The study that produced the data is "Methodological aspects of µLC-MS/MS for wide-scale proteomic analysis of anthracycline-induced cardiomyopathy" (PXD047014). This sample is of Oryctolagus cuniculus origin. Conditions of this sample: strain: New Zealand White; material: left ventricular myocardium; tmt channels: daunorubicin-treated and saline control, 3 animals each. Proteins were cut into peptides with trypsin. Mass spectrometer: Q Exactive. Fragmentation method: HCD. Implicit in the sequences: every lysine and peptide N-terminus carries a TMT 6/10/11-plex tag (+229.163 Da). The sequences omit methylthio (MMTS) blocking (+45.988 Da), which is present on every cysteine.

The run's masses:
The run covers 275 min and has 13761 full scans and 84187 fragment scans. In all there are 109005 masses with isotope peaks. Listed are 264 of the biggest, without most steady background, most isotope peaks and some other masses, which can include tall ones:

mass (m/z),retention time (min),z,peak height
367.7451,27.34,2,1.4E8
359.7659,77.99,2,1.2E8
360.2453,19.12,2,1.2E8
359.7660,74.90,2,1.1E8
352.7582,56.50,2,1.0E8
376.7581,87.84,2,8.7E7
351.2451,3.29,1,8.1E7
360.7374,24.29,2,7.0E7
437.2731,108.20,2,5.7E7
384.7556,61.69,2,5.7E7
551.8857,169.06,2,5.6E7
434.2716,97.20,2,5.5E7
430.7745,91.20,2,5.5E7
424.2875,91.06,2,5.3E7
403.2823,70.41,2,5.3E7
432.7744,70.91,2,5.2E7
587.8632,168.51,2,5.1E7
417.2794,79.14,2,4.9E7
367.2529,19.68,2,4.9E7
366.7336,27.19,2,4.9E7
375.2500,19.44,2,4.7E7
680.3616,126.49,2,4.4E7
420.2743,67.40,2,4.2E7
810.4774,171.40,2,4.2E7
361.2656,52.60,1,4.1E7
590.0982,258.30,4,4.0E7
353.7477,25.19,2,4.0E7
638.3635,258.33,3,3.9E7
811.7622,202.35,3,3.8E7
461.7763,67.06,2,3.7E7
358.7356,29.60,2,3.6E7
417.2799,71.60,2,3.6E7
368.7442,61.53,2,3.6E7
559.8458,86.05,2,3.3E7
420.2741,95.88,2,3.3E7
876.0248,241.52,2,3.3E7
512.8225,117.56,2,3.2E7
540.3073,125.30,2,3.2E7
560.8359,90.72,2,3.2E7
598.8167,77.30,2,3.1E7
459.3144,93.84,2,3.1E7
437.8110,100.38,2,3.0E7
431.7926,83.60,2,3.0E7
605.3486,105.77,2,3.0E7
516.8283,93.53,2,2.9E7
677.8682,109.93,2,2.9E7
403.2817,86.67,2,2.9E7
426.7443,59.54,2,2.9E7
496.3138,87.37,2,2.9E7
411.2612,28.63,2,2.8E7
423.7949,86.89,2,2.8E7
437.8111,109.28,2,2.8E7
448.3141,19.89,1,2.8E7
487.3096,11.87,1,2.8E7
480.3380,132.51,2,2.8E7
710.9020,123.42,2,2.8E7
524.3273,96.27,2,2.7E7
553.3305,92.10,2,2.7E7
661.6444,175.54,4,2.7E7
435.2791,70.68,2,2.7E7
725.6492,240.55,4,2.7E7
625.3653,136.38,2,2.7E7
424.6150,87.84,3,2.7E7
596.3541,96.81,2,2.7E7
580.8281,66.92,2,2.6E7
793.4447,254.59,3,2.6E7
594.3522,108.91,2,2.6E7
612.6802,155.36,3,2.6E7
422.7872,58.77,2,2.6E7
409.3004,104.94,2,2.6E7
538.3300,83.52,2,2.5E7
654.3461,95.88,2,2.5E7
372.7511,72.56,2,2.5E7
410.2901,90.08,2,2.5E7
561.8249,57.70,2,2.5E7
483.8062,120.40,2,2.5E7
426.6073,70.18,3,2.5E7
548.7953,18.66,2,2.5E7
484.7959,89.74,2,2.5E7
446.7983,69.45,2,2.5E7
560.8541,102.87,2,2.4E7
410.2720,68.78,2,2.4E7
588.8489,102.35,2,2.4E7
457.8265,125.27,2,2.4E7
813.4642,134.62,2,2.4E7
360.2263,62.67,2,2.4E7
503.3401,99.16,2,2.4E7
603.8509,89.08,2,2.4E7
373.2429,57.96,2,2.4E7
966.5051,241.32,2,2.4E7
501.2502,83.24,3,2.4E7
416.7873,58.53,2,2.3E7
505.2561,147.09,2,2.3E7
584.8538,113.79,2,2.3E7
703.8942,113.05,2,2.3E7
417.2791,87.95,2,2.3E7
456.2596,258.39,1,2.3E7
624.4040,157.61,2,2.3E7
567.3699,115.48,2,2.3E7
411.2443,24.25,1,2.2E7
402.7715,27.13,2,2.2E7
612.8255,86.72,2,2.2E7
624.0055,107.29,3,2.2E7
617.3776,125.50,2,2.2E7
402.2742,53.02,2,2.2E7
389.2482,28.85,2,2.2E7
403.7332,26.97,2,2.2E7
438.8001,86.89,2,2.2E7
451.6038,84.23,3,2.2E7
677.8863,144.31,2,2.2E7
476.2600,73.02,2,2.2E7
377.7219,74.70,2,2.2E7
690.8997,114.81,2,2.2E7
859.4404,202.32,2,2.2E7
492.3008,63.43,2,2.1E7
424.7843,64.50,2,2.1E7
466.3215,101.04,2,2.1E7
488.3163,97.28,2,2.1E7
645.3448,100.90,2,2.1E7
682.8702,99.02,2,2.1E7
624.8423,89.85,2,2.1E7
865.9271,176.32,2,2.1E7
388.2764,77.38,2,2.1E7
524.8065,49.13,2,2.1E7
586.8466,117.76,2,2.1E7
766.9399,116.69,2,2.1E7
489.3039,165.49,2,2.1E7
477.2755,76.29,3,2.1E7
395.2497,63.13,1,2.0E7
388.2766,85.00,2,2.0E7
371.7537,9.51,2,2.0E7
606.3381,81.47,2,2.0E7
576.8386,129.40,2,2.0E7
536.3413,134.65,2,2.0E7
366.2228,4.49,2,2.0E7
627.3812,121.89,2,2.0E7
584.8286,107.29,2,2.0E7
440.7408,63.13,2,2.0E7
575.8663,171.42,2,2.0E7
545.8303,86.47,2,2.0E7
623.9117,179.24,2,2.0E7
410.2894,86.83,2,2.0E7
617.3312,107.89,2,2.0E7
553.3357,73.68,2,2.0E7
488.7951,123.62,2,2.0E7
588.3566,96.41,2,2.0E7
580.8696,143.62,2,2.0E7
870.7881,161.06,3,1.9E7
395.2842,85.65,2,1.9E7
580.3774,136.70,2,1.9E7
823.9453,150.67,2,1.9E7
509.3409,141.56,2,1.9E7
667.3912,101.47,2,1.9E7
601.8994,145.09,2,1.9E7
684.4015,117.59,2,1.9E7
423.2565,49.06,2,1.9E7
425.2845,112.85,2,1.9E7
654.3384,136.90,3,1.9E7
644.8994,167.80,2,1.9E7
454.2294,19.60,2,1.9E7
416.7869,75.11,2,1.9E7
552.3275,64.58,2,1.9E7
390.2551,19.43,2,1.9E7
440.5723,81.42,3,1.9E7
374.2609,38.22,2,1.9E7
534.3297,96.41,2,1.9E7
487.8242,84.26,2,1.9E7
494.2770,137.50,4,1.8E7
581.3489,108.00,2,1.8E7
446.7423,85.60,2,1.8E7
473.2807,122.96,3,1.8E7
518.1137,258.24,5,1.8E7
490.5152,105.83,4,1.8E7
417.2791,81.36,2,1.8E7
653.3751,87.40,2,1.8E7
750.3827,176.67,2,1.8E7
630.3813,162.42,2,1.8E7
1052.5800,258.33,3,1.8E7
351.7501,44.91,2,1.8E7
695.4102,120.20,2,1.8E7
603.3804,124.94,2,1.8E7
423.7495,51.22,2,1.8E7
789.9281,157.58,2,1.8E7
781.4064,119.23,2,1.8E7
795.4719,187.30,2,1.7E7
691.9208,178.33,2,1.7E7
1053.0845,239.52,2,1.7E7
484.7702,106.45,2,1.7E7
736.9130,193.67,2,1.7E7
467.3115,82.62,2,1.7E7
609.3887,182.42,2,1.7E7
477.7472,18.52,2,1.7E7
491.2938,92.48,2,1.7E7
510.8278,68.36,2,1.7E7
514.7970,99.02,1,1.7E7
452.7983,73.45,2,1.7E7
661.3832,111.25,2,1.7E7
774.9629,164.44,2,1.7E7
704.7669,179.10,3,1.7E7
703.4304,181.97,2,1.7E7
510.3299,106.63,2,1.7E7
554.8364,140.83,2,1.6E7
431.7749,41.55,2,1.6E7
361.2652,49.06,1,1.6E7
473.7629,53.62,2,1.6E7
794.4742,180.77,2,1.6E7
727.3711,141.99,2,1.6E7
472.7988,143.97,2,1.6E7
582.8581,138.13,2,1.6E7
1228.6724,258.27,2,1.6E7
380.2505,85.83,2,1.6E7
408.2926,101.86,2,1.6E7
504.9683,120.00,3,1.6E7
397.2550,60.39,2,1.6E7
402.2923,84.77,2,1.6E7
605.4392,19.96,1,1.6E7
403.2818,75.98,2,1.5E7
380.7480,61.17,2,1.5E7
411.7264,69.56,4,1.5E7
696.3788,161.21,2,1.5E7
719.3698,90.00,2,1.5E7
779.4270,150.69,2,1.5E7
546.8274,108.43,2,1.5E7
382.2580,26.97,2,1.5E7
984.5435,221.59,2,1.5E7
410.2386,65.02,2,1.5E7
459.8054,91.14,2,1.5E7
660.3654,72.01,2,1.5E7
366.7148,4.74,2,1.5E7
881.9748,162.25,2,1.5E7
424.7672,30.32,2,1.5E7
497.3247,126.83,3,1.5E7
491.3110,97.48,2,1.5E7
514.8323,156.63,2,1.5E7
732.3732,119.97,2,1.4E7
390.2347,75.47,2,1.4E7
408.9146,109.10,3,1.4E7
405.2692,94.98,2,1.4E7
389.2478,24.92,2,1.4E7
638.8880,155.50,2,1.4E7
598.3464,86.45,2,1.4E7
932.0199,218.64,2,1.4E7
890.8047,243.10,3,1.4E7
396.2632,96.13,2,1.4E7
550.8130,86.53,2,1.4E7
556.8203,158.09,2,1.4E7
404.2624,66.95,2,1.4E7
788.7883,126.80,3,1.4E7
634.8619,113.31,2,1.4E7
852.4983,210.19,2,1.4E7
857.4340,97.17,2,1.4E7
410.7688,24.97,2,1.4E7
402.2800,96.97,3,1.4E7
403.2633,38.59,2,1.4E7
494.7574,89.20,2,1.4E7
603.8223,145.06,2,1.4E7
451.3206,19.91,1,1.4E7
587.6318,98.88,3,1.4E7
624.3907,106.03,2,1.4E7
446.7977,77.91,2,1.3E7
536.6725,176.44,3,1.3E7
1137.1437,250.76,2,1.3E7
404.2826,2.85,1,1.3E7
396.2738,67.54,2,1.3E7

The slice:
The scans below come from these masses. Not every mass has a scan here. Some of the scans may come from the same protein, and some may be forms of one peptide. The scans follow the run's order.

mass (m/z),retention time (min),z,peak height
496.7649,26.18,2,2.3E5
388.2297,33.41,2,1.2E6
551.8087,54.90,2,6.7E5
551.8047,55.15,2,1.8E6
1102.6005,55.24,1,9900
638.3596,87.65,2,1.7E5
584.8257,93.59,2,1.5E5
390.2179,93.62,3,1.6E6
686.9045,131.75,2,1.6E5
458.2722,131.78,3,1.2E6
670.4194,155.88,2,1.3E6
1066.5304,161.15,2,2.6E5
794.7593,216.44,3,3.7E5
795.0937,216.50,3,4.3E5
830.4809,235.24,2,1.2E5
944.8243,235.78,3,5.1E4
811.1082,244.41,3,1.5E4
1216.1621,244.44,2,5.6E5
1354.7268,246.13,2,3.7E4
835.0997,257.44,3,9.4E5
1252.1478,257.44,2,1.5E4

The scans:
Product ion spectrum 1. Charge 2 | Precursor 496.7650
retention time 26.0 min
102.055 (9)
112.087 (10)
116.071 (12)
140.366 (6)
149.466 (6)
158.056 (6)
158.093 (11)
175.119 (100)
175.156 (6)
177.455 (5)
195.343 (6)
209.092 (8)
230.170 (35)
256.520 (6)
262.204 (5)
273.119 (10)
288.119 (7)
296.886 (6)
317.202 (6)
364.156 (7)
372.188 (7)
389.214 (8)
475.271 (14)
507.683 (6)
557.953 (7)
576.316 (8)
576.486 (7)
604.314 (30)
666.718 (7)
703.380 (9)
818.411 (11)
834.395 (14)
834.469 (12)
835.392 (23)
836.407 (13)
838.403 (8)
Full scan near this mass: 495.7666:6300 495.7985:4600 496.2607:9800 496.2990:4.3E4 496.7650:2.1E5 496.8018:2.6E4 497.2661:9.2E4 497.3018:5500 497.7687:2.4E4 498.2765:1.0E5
Peptide: ASSEVDR 0.35; anything else 0.65
Protein: Oxysterol-binding protein (OSBP2, G1TEJ7), if the peptide is right
Peak identities:
- immonium E, 102.055
- immonium R-NH3, 112.087
- y1-NH3, 158.093
- y1, 175.119
- intact tag, 230.170
- y2-NH3, 273.119
- y3-NH3, 372.188
- y3, 389.214
- b3, 475.271
- a4, 576.316
- b4, 604.314
- b5, 703.380
- b6, 818.411

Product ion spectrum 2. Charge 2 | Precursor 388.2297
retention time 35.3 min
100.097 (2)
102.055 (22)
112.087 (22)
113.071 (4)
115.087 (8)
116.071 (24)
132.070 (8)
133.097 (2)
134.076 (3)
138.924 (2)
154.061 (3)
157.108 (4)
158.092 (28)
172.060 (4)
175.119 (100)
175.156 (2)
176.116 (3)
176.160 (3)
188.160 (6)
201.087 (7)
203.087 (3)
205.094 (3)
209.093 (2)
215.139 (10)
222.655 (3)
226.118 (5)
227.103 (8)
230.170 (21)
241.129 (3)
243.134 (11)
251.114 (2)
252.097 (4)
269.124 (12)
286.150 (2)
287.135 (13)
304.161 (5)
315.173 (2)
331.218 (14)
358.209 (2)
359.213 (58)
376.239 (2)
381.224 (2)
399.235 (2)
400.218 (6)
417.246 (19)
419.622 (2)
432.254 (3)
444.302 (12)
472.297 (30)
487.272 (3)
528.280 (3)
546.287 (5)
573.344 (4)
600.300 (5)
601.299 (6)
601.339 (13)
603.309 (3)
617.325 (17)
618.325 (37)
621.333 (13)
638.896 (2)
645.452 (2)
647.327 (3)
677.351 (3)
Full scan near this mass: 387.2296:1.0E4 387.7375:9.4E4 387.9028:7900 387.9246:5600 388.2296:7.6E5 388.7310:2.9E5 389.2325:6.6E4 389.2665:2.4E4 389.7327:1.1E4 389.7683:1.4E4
Peptide: not identified

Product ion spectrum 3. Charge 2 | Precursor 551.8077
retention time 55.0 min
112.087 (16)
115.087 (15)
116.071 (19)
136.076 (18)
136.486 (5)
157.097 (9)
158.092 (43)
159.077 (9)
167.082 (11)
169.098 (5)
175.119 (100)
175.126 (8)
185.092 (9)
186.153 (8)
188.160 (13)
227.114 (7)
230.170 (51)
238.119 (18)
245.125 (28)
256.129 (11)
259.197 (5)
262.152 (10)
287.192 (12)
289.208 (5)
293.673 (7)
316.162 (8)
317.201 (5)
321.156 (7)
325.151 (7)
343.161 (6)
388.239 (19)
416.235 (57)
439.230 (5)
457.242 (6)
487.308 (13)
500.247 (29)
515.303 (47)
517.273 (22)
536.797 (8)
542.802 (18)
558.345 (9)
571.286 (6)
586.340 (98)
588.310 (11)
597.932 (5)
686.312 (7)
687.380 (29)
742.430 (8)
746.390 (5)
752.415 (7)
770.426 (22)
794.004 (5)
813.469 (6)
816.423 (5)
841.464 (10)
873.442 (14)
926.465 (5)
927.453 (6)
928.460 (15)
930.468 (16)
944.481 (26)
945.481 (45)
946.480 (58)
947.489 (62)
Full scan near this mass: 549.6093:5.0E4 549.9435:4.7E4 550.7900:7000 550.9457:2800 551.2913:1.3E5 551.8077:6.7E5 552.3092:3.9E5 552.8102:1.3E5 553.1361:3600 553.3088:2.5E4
Peptide: GEVAPSASR 0.99
Protein: Galectin (LGALS1, G1TPZ1)
Peak identities:
- immonium R-NH3, 112.087
- int(PS-CO), 157.097
- y1-NH3, 158.092
- int(SA), 159.077
- int(PS-H2O), 167.082
- int(AP), 169.098
- y1, 175.119
- int(PS), 185.092
- intact tag, 230.170
- int(APS-H2O), 238.119
- y2-NH3, 245.125
- int(APS), 256.129
- a1, 259.197
- y2, 262.152
- b1, 287.192
- y3-NH3, 316.162
- int(PSAS), 343.161
- a2, 388.239
- b2, 416.235
- a3, 487.308
- y5-NH3, 500.247
- b3, 515.303
- y5, 517.273
- parent-H2O++, 542.802
- a4, 558.345
- y6-NH3, 571.286
- b4, 586.340
- y6, 588.310
- y7, 687.380
- a6, 742.430
- b6-H2O, 752.415
- b6, 770.426
- a7, 813.469
- y8, 816.423
- b7, 841.464

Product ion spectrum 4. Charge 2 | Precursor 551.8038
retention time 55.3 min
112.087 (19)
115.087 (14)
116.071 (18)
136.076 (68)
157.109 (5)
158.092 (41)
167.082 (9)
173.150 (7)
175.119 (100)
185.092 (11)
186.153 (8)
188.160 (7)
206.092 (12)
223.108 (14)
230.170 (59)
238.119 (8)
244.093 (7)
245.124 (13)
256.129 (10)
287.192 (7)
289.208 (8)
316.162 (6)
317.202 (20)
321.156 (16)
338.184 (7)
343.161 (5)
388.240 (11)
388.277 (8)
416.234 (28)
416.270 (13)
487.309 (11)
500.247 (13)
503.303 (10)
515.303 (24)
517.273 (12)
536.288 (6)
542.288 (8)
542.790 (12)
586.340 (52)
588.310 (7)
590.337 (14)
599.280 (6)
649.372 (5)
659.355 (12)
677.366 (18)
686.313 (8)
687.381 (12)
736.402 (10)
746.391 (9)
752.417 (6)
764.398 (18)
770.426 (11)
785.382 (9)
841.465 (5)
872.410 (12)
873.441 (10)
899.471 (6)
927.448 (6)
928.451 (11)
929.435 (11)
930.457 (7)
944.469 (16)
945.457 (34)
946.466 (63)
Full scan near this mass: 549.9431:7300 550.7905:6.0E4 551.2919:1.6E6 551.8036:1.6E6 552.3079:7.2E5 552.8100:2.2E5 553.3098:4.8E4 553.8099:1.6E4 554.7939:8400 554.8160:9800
Same precursor as scan 3 and at about the same time. Shared peaks include scan 3's b3, b4, b6, b7, y1, y5, y6 and y7.
Peptide: GEVAPSASR 0.90
Protein: Galectin (LGALS1, G1TPZ1)
Peak identities:
- immonium R-NH3, 112.087
- y1-H2O, 157.109
- y1-NH3, 158.092
- y1, 175.119
- intact tag, 230.170
- int(APS-H2O), 238.119
- y2-NH3, 245.124
- int(APS), 256.129
- b1, 287.192
- y3-NH3, 316.162
- int(PSAS), 343.161
- a2, 388.240
- b2, 416.234
- a3, 487.309
- y5-NH3, 500.247
- b3, 515.303
- y5, 517.273
- b4, 586.340
- y6, 588.310
- y7, 687.381
- b6-H2O, 752.417
- b6, 770.426
- b7, 841.465
Another precursor seems to contribute: SVSSSSYR (2+, m/z 551.29): y2 338.184, b2 416.270, b3 503.303, b4 590.337, y5 599.280, b5 677.366, y6 686.313, b6 764.398, y7 785.382

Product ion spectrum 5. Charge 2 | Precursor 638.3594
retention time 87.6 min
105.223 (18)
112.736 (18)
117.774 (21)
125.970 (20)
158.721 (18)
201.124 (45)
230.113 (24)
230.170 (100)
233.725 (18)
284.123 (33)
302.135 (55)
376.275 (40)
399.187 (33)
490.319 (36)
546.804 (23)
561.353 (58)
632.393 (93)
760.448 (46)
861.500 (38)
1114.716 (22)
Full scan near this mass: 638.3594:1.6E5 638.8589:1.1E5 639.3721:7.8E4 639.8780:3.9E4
Peptide: no reliable match

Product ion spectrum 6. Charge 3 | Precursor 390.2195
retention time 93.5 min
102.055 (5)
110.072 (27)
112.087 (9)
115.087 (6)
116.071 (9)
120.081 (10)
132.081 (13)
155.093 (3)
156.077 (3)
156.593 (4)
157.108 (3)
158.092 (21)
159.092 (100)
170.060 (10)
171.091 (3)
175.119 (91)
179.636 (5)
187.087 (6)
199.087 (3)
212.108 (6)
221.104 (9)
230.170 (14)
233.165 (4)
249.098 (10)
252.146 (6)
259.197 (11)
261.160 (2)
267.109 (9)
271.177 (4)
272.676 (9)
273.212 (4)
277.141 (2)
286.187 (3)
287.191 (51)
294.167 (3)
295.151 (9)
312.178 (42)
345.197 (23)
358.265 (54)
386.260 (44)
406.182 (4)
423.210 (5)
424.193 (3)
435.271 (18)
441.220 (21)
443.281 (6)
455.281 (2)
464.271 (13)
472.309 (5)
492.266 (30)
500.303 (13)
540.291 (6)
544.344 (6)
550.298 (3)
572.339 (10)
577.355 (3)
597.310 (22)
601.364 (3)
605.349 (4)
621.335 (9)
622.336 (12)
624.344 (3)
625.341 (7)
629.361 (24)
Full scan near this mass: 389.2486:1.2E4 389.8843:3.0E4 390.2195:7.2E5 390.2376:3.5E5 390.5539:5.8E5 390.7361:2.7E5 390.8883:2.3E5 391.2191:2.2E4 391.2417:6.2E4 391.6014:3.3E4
Peptide: GVWGVEHR 0.99
Protein: Galectin (LGALS1, G1TPZ1)
Peak identities:
- immonium E, 102.055
- immonium H, 110.072
- immonium R-NH3, 112.087
- y2++, 156.593
- y1-H2O, 157.108
- y1-NH3, 158.092
- immonium W, 159.092
- y1, 175.119
- y3-H2O++, 212.108
- intact tag, 230.170
- int(EH-H2O), 249.098
- a1, 259.197
- int(EH), 267.109
- b1, 287.191
- y2-H2O, 294.167
- y2-NH3, 295.151
- y2, 312.178
- a2, 358.265
- b2, 386.260
- y3-H2O, 423.210
- y3-NH3, 424.193
- y3, 441.220
- y4, 540.291
- a3, 544.344
- b3, 572.339
- y5, 597.310
- a4, 601.364
- b4, 629.361

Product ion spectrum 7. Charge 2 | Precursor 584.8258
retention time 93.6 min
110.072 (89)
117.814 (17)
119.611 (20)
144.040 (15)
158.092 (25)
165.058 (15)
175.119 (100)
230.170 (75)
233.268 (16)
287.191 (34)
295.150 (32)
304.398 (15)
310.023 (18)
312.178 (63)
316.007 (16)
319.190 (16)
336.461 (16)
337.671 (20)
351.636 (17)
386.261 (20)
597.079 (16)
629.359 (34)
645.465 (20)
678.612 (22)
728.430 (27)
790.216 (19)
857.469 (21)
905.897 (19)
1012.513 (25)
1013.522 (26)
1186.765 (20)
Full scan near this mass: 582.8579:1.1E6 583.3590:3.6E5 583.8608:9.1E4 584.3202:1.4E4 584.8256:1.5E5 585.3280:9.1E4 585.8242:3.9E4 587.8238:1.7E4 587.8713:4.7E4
Same neutral mass as scan 6, at another charge and at about the same time. The peaks in common include that scan's b1, b2, b4, y1 and y2.
Peptide: GVWGVEHR 0.99
Protein: Galectin (LGALS1, G1TPZ1)
Peak identities:
- immonium H, 110.072
- y1-NH3, 158.092
- y1, 175.119
- intact tag, 230.170
- b1, 287.191
- y2-NH3, 295.150
- y2, 312.178
- b2, 386.261
- b4, 629.359
- b5, 728.430
- b6, 857.469

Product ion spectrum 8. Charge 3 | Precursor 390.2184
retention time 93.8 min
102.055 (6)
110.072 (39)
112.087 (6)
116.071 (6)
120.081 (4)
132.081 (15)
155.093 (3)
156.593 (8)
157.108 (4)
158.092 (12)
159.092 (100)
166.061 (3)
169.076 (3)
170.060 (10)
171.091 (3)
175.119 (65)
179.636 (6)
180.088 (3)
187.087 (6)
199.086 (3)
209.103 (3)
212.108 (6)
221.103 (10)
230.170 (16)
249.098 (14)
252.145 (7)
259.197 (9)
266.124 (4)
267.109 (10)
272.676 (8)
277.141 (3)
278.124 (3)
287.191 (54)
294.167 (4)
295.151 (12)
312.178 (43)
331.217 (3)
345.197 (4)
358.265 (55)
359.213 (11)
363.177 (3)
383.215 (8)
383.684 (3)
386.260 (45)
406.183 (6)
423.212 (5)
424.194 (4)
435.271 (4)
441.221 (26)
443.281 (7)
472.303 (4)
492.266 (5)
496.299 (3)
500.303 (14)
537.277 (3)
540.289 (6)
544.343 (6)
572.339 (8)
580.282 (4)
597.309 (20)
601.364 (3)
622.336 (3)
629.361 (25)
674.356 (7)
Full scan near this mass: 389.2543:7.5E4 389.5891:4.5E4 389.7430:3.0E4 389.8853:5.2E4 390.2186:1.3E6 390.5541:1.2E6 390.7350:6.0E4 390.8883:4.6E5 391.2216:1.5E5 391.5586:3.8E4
Same precursor as scan 6 and at about the same time. The peaks in common include that scan's b3, b4, y1, y2, y2++, y3, y4 and y5.
Peptide: GVWGVEHR 0.99
Protein: Galectin (LGALS1, G1TPZ1)
Peak identities:
- immonium E, 102.055
- immonium H, 110.072
- immonium R-NH3, 112.087
- y2++, 156.593
- y1-H2O, 157.108
- y1-NH3, 158.092
- immonium W, 159.092
- y1, 175.119
- y3-H2O++, 212.108
- intact tag, 230.170
- int(EH-H2O), 249.098
- a1, 259.197
- int(EH), 267.109
- b1, 287.191
- y2-H2O, 294.167
- y2-NH3, 295.151
- y2, 312.178
- a2, 358.265
- y6-NH3++, 383.684
- b2, 386.260
- y3-H2O, 423.212
- y3-NH3, 424.194
- y3, 441.221
- y4, 540.289
- a3, 544.343
- b3, 572.339
- y5-NH3, 580.282
- y5, 597.309
- a4, 601.364
- b4, 629.361

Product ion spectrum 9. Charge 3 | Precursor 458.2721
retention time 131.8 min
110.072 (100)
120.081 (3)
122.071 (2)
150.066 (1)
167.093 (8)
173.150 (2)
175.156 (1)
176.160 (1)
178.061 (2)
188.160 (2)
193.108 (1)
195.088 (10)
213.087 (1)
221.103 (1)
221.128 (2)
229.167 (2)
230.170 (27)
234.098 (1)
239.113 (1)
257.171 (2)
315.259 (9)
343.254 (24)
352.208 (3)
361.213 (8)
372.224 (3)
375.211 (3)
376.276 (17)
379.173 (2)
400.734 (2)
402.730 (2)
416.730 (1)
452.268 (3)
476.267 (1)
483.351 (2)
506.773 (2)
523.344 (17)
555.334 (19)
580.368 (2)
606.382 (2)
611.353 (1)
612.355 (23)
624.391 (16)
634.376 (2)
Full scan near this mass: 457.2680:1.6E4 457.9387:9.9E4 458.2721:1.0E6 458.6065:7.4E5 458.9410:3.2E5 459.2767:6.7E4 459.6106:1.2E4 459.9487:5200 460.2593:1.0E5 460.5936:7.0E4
Peptide: LPDGHTFK 0.99
Protein: Galectin (LGALS1, G1TPZ1)
Peak identities:
- immonium H, 110.072
- immonium F, 120.081
- int(GH-CO), 167.093
- int(GH), 195.088
- int(PD), 213.087
- int(HT-H2O), 221.103
- intact tag, 230.170
- int(HT), 239.113
- a1, 315.259
- b1, 343.254
- y4-H2O++, 372.224
- b5++, 375.211
- y1, 376.276
- y5-H2O++, 400.734
- b6-H2O++, 416.730
- parent-H2O+++, 452.268
- y7-H2O++, 506.773
- y2, 523.344
- b3, 555.334
- y3-H2O, 606.382
- b4, 612.355
- y3, 624.391

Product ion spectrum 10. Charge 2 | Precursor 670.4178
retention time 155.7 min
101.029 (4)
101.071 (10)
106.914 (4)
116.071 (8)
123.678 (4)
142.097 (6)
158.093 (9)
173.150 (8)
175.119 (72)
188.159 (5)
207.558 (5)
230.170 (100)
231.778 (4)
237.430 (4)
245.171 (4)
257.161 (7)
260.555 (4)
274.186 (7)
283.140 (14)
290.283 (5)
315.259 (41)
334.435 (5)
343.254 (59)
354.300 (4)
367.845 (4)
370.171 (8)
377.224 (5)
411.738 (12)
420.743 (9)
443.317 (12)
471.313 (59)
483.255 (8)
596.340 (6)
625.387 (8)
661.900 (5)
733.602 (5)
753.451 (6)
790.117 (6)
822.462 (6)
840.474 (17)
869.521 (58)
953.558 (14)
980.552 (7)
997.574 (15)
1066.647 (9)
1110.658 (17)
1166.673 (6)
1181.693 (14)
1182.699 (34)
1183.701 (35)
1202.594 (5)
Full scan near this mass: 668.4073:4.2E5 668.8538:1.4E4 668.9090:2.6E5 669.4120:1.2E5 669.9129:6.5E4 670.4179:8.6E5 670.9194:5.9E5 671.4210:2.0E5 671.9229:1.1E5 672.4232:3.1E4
Peptide: LQPGQSLLVR 0.99
Protein: Galectin (LGALS1, G1TPZ1)
Peak identities:
- immonium Q, 101.071
- y1-NH3, 158.093
- y1, 175.119
- intact tag, 230.170
- y2-NH3, 257.161
- y2, 274.186
- int(QPG), 283.140
- a1, 315.259
- b1, 343.254
- int(PGQS), 370.171
- a2, 443.317
- b2, 471.313
- int(PGQSL), 483.255
- int(PGQSLL), 596.340
- b4, 625.387
- parent-NH3++, 661.900
- b5, 753.451
- b6-H2O, 822.462
- b6, 840.474
- y8, 869.521
- b7, 953.558
- y9-NH3, 980.552
- y9, 997.574
- b8, 1066.647

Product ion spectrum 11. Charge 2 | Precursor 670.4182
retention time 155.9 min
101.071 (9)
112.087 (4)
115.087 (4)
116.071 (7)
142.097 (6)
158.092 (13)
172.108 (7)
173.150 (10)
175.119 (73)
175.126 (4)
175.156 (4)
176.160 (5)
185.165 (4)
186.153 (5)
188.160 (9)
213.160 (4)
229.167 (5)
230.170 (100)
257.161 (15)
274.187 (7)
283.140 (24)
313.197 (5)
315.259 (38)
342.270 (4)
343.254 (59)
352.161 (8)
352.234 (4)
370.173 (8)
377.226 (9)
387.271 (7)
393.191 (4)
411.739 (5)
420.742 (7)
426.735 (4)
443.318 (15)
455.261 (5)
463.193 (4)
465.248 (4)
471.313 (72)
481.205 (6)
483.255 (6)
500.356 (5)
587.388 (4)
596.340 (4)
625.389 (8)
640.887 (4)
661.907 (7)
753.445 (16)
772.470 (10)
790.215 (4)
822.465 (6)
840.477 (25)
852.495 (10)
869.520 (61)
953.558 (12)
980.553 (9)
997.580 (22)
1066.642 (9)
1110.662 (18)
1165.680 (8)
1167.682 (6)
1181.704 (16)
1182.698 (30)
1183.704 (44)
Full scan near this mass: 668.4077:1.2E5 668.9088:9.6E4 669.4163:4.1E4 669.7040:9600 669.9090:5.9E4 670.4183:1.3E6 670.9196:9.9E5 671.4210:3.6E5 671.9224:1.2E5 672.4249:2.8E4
Same precursor as scan 10 and at about the same time. The peaks in common include that scan's b5, b6, b7, b8, y1, y2, y8 and y9.
Peptide: LQPGQSLLVR 0.99
Protein: Galectin (LGALS1, G1TPZ1)
Peak identities:
- immonium Q, 101.071
- immonium R-NH3, 112.087
- y1-NH3, 158.092
- y1, 175.119
- int(LV-CO), 185.165
- int(LV), 213.160
- intact tag, 230.170
- y2-NH3, 257.161
- y2, 274.187
- int(QPG), 283.140
- a1, 315.259
- b1, 343.254
- int(PGQS), 370.173
- y3, 387.271
- a2, 443.318
- b2, 471.313
- int(PGQSL), 483.255
- y4, 500.356
- y5, 587.388
- int(PGQSLL), 596.340
- b4, 625.389
- parent-NH3++, 661.907
- b5, 753.445
- y7, 772.470
- b6-H2O, 822.465
- b6, 840.477
- y8-NH3, 852.495
- y8, 869.520
- b7, 953.558
- y9-NH3, 980.553
- y9, 997.580
- b8, 1066.642

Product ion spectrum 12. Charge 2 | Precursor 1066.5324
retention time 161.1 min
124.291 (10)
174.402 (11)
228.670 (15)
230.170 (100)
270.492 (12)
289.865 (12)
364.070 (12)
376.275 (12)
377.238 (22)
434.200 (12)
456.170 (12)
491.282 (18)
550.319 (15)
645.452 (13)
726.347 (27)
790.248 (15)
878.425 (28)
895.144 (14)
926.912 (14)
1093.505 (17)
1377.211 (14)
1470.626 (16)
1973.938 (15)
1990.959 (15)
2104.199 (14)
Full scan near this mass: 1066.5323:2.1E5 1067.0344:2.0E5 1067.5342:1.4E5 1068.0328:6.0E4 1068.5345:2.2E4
Peptide: FNSQGDTNTIVCNSK 0.90
Protein: Galectin (LGALS1, G1TPZ1)
Peak identities:
- intact tag, 230.170
- y1, 376.275
- b1, 377.238
- b2, 491.282
- a3, 550.319
- y4, 726.347
- b6, 878.425
- b8, 1093.505

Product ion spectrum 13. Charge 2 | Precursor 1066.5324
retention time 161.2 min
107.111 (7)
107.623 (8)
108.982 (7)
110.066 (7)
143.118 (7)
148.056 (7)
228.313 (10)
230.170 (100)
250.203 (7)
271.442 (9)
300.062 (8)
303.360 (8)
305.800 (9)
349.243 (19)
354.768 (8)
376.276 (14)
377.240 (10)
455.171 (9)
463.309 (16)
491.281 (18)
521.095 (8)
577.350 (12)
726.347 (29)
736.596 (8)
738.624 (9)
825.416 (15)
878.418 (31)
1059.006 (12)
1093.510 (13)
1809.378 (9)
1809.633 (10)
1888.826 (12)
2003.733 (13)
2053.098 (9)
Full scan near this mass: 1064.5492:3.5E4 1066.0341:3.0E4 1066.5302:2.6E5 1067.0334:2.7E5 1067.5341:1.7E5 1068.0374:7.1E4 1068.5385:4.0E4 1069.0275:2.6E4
The same precursor as scan 12 and at about the same time. Shared peaks include scan 12's b1, b2, b6, b8, y1 and y4.
Peptide: FNSQGDTNTIVCNSK 0.99
Protein: Galectin (LGALS1, G1TPZ1)
Peak identities:
- intact tag, 230.170
- a1, 349.243
- y1, 376.276
- b1, 377.240
- y2, 463.309
- b2, 491.281
- y3, 577.350
- y4, 726.347
- y5, 825.416
- b6, 878.418
- b8, 1093.510

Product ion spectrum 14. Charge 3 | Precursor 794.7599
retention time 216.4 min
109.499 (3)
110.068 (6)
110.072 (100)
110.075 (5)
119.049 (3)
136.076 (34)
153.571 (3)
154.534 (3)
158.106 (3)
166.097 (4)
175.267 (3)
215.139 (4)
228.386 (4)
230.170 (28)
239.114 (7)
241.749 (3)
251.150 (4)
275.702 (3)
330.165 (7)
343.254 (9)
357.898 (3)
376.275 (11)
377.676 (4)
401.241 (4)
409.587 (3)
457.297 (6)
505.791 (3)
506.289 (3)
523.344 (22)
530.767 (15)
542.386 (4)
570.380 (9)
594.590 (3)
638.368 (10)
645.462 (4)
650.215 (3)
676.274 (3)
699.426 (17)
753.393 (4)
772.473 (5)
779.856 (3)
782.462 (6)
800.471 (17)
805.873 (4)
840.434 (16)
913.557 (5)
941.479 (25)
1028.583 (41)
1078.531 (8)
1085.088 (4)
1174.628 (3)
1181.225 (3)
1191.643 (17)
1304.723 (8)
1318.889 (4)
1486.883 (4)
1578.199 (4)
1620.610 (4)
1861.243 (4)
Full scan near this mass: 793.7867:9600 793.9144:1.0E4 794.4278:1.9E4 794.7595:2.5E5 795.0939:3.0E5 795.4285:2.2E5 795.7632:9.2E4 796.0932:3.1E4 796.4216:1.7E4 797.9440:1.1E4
Peptide: LNLETIDYLHTSDDFK 0.99
Protein: Galectin (LGALS1, G1TPZ1)
Peak identities:
- immonium H, 110.072
- immonium Y, 136.076
- int(TI), 215.139
- intact tag, 230.170
- int(HT), 239.114
- int(LH), 251.150
- int(TID), 330.165
- b1, 343.254
- y1, 376.275
- b2, 457.297
- y2, 523.344
- y7-H2O++, 530.767
- a3, 542.386
- b3, 570.380
- y3, 638.368
- b4, 699.426
- y4, 753.393
- a5, 772.473
- b5-H2O, 782.462
- b5, 800.471
- y5, 840.434
- b6, 913.557
- y6, 941.479
- b7, 1028.583
- y7, 1078.531
- b8-NH3, 1174.628
- b8, 1191.643
- b9, 1304.723

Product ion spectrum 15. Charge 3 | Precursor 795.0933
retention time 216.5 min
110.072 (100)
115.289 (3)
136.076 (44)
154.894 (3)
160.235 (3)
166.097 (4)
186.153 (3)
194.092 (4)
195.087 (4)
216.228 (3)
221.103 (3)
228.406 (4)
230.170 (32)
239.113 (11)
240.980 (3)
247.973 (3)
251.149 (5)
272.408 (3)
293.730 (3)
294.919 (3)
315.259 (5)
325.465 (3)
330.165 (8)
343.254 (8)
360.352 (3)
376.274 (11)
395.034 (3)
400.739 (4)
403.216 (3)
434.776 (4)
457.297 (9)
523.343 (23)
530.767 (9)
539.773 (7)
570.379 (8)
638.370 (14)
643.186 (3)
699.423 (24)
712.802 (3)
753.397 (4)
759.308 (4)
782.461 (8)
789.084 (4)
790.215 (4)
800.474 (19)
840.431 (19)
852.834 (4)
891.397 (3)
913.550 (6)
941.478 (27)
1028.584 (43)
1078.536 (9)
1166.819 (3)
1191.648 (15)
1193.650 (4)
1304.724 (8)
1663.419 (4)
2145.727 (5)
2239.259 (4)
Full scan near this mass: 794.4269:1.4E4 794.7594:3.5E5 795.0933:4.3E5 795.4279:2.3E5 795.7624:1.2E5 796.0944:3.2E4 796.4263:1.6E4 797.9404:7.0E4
Peptide: LNLETIDYLHTSDDFK selected as M+1 0.99
Protein: Galectin (LGALS1, G1TPZ1)
Peak identities:
- immonium H, 110.072
- immonium Y, 136.076
- int(HT-H2O), 221.103
- intact tag, 230.170
- int(HT), 239.113
- int(LH), 251.149
- a1, 315.259
- int(TID), 330.165
- b1, 343.254
- y1, 376.274
- b2, 457.297
- y2, 523.343
- y7-H2O++, 530.767
- y7++, 539.773
- b3, 570.379
- y3, 638.370
- b4, 699.423
- y4, 753.397
- b5-H2O, 782.461
- parent-NH3+++, 789.084
- b5, 800.474
- y5, 840.431
- b6, 913.550
- y6, 941.478
- b7, 1028.584
- y7, 1078.536
- b8, 1191.648
- b9, 1304.724

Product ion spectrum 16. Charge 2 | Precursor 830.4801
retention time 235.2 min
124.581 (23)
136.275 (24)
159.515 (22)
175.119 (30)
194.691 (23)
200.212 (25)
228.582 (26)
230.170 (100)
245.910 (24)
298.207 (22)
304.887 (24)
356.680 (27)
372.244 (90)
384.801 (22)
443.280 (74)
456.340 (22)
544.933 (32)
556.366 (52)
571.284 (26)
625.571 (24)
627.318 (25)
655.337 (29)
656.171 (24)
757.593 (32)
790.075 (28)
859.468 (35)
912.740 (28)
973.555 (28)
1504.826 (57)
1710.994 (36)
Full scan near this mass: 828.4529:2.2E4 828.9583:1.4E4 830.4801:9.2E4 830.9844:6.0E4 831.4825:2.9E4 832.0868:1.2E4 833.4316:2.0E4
Peptide: AAAITSDILETLGR 0.90
Protein: Periostin (POSTN, A0A5F9CD23)
Peak identities:
- y1, 175.119
- intact tag, 230.170
- b2, 372.244
- b3, 443.280
- b4, 556.366
- b7, 859.468

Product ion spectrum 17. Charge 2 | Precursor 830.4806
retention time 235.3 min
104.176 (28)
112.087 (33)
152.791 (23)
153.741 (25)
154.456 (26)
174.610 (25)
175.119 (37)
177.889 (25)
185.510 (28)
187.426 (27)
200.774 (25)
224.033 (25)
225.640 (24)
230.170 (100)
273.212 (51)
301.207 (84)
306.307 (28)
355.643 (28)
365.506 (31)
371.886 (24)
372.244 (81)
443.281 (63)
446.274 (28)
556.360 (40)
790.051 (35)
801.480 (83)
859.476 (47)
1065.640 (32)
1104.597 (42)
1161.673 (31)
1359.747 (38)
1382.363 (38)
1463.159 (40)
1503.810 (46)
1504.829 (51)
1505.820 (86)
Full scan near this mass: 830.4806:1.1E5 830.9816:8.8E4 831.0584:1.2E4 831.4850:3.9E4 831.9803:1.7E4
Same precursor as scan 16 and at about the same time. The peaks in common include that scan's b2, b3, b4, b7 and y1.
Peptide: AAAITSDILETLGR 0.99
Protein: Periostin (POSTN, A0A5F9CD23)
Peak identities:
- immonium R-NH3, 112.087
- y1, 175.119
- intact tag, 230.170
- a1, 273.212
- b1, 301.207
- b2, 372.244
- b3, 443.281
- y4, 446.274
- b4, 556.360
- y7, 801.480
- b7, 859.476
- y10, 1104.597
- y13, 1359.747

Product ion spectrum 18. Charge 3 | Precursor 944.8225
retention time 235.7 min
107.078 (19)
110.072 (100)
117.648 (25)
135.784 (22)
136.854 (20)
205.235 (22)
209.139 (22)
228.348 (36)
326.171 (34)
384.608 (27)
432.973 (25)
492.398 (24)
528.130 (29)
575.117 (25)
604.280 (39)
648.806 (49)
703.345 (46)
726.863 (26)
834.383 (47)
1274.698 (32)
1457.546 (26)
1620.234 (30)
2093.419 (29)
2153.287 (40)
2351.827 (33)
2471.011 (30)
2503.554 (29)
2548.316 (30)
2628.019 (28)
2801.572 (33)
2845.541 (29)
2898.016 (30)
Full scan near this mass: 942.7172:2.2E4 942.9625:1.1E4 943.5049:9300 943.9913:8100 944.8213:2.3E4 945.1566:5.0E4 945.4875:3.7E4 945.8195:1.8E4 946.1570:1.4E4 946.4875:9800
Peptide: GCPAVMPIDHVYGTLGIVGATTTQR 0.60; anything else 0.40
Protein: Periostin (POSTN, A0A5F9CD23), if the peptide is right
Peak identities:
- immonium H, 110.072
- int(PID), 326.171
- b4, 604.280
- b10++, 648.806
- b5, 703.345
- b6, 834.383
- y13, 1274.698

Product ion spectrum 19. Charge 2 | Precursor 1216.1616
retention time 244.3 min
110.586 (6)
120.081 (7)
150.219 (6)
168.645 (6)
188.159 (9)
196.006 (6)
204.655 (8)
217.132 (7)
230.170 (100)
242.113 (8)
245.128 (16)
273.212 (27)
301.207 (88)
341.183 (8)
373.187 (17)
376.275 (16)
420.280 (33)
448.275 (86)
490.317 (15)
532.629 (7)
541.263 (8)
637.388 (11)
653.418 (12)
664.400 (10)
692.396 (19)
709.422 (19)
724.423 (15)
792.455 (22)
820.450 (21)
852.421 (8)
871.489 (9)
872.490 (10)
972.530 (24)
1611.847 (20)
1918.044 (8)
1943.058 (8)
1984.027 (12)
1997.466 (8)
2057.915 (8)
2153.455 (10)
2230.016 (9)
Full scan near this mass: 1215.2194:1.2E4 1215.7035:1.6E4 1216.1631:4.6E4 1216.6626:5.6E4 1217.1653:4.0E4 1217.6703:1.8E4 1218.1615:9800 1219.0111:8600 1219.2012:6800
Peptide: AFPFQPGSVAEVTFSFNK 0.99
Protein: Galectin (LGALS1, G1TPZ1)
Peak identities:
- immonium F, 120.081
- int(FP-CO), 217.132
- intact tag, 230.170
- int(PGS), 242.113
- int(FP), 245.128
- a1, 273.212
- b1, 301.207
- int(PGSV), 341.183
- int(PFQ), 373.187
- y1, 376.275
- a2, 420.280
- b2, 448.275
- y2, 490.317
- int(PGSVAE), 541.263
- y3, 637.388
- a4, 664.400
- b4, 692.396
- y4, 724.423
- a5, 792.455
- b5, 820.450
- y5, 871.489
- y6, 972.530
- y13, 1611.847
- y16, 1984.027

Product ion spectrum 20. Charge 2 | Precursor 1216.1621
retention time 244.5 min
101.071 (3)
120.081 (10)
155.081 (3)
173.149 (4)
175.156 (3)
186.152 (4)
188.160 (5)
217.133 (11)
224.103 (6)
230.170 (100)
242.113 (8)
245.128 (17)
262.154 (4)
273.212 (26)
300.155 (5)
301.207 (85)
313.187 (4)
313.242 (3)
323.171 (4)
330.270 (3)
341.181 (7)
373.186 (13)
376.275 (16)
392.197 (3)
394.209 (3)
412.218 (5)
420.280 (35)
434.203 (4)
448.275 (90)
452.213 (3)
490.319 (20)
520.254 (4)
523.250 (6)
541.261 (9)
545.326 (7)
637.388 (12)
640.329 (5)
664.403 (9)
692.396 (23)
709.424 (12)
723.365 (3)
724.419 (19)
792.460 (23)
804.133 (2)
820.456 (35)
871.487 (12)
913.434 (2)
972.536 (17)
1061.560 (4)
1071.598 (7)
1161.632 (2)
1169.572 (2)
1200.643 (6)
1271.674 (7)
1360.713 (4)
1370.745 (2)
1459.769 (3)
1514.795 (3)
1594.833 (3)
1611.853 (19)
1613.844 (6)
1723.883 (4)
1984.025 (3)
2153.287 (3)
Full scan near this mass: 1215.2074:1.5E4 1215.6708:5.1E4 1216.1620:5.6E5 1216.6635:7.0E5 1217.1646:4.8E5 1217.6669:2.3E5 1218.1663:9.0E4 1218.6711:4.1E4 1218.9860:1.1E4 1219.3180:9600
Same precursor as scan 19 and at about the same time. Shared peaks include that scan's y1, y2, y3, y4, y5, y6, y13 and y16.
Peptide: AFPFQPGSVAEVTFSFNK 0.99
Protein: Galectin (LGALS1, G1TPZ1)
Peak identities:
- immonium Q, 101.071
- immonium F, 120.081
- int(PG), 155.081
- int(FP-CO), 217.133
- int(PGS-H2O), 224.103
- intact tag, 230.170
- int(PGS), 242.113
- int(FP), 245.128
- a1, 273.212
- int(VAE), 300.155
- b1, 301.207
- int(PGSV), 341.181
- int(PFQ), 373.186
- y1, 376.275
- int(FPF), 392.197
- int(PGSVA), 412.218
- a2, 420.280
- b2, 448.275
- y2, 490.319
- int(FPFQ), 520.254
- int(PGSVAE), 541.261
- b3, 545.326
- y3, 637.388
- a4, 664.403
- b4, 692.396
- y4, 724.419
- a5, 792.460
- b5, 820.456
- y5, 871.487
- y6, 972.536
- b8, 1061.560
- y7, 1071.598
- y8, 1200.643
- y9, 1271.674
- b11, 1360.713
- y10, 1370.745
- b12, 1459.769
- y12, 1514.795
- y13-NH3, 1594.833
- y13, 1611.853
- y16, 1984.025

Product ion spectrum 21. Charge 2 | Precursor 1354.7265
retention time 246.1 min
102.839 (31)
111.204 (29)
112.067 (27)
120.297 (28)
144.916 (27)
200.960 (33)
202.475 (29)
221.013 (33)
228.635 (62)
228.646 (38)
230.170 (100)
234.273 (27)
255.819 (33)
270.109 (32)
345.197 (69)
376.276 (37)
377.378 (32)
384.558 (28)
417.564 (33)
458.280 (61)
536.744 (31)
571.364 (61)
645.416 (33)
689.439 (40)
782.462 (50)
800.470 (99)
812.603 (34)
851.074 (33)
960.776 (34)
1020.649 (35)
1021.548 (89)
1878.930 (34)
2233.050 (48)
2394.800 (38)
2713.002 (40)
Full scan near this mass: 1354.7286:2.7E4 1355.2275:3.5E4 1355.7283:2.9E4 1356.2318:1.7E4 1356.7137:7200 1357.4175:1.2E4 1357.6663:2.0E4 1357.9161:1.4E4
Peptide: DLLTQPGDWTLFAPTNDAFK 0.90
Protein: Periostin (POSTN, A0A5F9CD23)
Peak identities:
- intact tag, 230.170
- int(PGD), 270.109
- b1, 345.197
- y1, 376.276
- b2, 458.280
- b3, 571.364
- b5-H2O, 782.462
- b5, 800.470
- y7, 1021.548

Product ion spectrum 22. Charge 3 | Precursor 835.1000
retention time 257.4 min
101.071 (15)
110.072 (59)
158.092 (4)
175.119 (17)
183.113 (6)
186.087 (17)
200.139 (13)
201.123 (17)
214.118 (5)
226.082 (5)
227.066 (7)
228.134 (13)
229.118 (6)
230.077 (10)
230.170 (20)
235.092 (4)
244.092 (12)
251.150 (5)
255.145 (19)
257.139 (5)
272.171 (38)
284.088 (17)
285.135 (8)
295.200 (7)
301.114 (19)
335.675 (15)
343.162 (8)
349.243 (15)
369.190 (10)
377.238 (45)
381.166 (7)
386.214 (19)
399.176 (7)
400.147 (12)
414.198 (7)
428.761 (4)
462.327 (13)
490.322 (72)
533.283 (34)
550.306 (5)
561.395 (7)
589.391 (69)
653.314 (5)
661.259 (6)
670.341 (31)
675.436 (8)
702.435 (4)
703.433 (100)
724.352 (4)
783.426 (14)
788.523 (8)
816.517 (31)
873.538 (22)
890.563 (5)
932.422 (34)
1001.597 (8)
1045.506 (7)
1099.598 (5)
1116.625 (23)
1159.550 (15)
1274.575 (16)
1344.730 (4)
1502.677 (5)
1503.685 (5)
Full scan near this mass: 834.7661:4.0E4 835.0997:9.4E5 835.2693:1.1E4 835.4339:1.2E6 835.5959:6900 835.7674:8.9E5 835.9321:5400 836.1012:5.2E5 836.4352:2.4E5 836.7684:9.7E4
Peptide: FIVNLGQDIDNLCLHFNPR 0.99
Protein: Galectin (LGALS1, G1TPZ1)
Peak identities:
- immonium Q, 101.071
- immonium H, 110.072
- y1-NH3, 158.092
- y1, 175.119
- int(GQ), 186.087
- int(NL-CO), 200.139
- int(DI-CO), 201.123
- int(VN), 214.118
- int(NL), 228.134
- int(DI), 229.118
- int(DN), 230.077
- intact tag, 230.170
- int(QD), 244.092
- int(LH), 251.150
- y2-NH3, 255.145
- int(HF-CO), 257.139
- y2, 272.171
- int(HF), 285.135
- int(GQD), 301.114
- y5++, 335.675
- int(IDN), 343.162
- a1, 349.243
- y3-NH3, 369.190
- b1, 377.238
- y3, 386.214
- int(HFN), 399.176
- int(CLH), 400.147
- int(LGQD), 414.198
- a2, 462.327
- b2, 490.322
- y4, 533.283
- a3, 561.395
- b3, 589.391
- y5-NH3, 653.314
- y5, 670.341
- a4, 675.436
- b4, 703.433
- y6, 783.426
- a5, 788.523
- b5, 816.517
- b6, 873.538
- y7, 932.422
- b7, 1001.597
- y8, 1045.506
- b8-NH3, 1099.598
- b8, 1116.625
- y9, 1159.550
- y10, 1274.575
- b10, 1344.730
- y12, 1502.677
- y12 isotope, 1503.685

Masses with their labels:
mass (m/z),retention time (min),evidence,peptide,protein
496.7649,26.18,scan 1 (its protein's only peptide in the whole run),ASSEVDR (only a guess),"OSBP2, if the peptide is right (rests on one peptide)"
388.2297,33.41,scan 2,unlabelled,-
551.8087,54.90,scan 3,GEVAPSASR,LGALS1
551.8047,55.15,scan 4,GEVAPSASR,LGALS1
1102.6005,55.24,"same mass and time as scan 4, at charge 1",GEVAPSASR,LGALS1
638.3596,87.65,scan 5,unlabelled,-
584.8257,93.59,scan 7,GVWGVEHR,LGALS1
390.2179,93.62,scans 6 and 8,GVWGVEHR,LGALS1
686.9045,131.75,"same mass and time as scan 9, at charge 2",LPDGHTFK,LGALS1
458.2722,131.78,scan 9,LPDGHTFK,LGALS1
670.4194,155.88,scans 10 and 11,LQPGQSLLVR,LGALS1
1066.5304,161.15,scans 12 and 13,FNSQGDTNTIVCNSK,LGALS1
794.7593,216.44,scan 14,LNLETIDYLHTSDDFK,LGALS1
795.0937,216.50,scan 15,LNLETIDYLHTSDDFK selected as M+1,LGALS1
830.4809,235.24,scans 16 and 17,AAAITSDILETLGR,POSTN
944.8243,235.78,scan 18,GCPAVMPIDHVYGTLGIVGATTTQR (uncertain),"POSTN, if the peptide is right"
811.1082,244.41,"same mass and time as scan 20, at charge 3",AFPFQPGSVAEVTFSFNK,LGALS1
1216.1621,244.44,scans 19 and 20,AFPFQPGSVAEVTFSFNK,LGALS1
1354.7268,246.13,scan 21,DLLTQPGDWTLFAPTNDAFK,POSTN
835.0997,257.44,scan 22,FIVNLGQDIDNLCLHFNPR,LGALS1
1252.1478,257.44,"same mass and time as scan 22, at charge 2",FIVNLGQDIDNLCLHFNPR,LGALS1

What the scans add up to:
- Scans 3, 4, 6, 7, 8, 9, 10, 11, 12, 13, 14, 15, 19, 20 and 22: 8 peptides of Galectin (LGALS1, G1TPZ1). These scans cover residues 11-63, 66-73, 76-93, 100-107 and 112-127 of its 134 residues.
- Scans 16, 17 and 21: 2 peptides of Periostin (POSTN, A0A5F9CD23). These scans cover residues 252-265 and 523-542 of its 845 residues. Scan 18 may belong here too.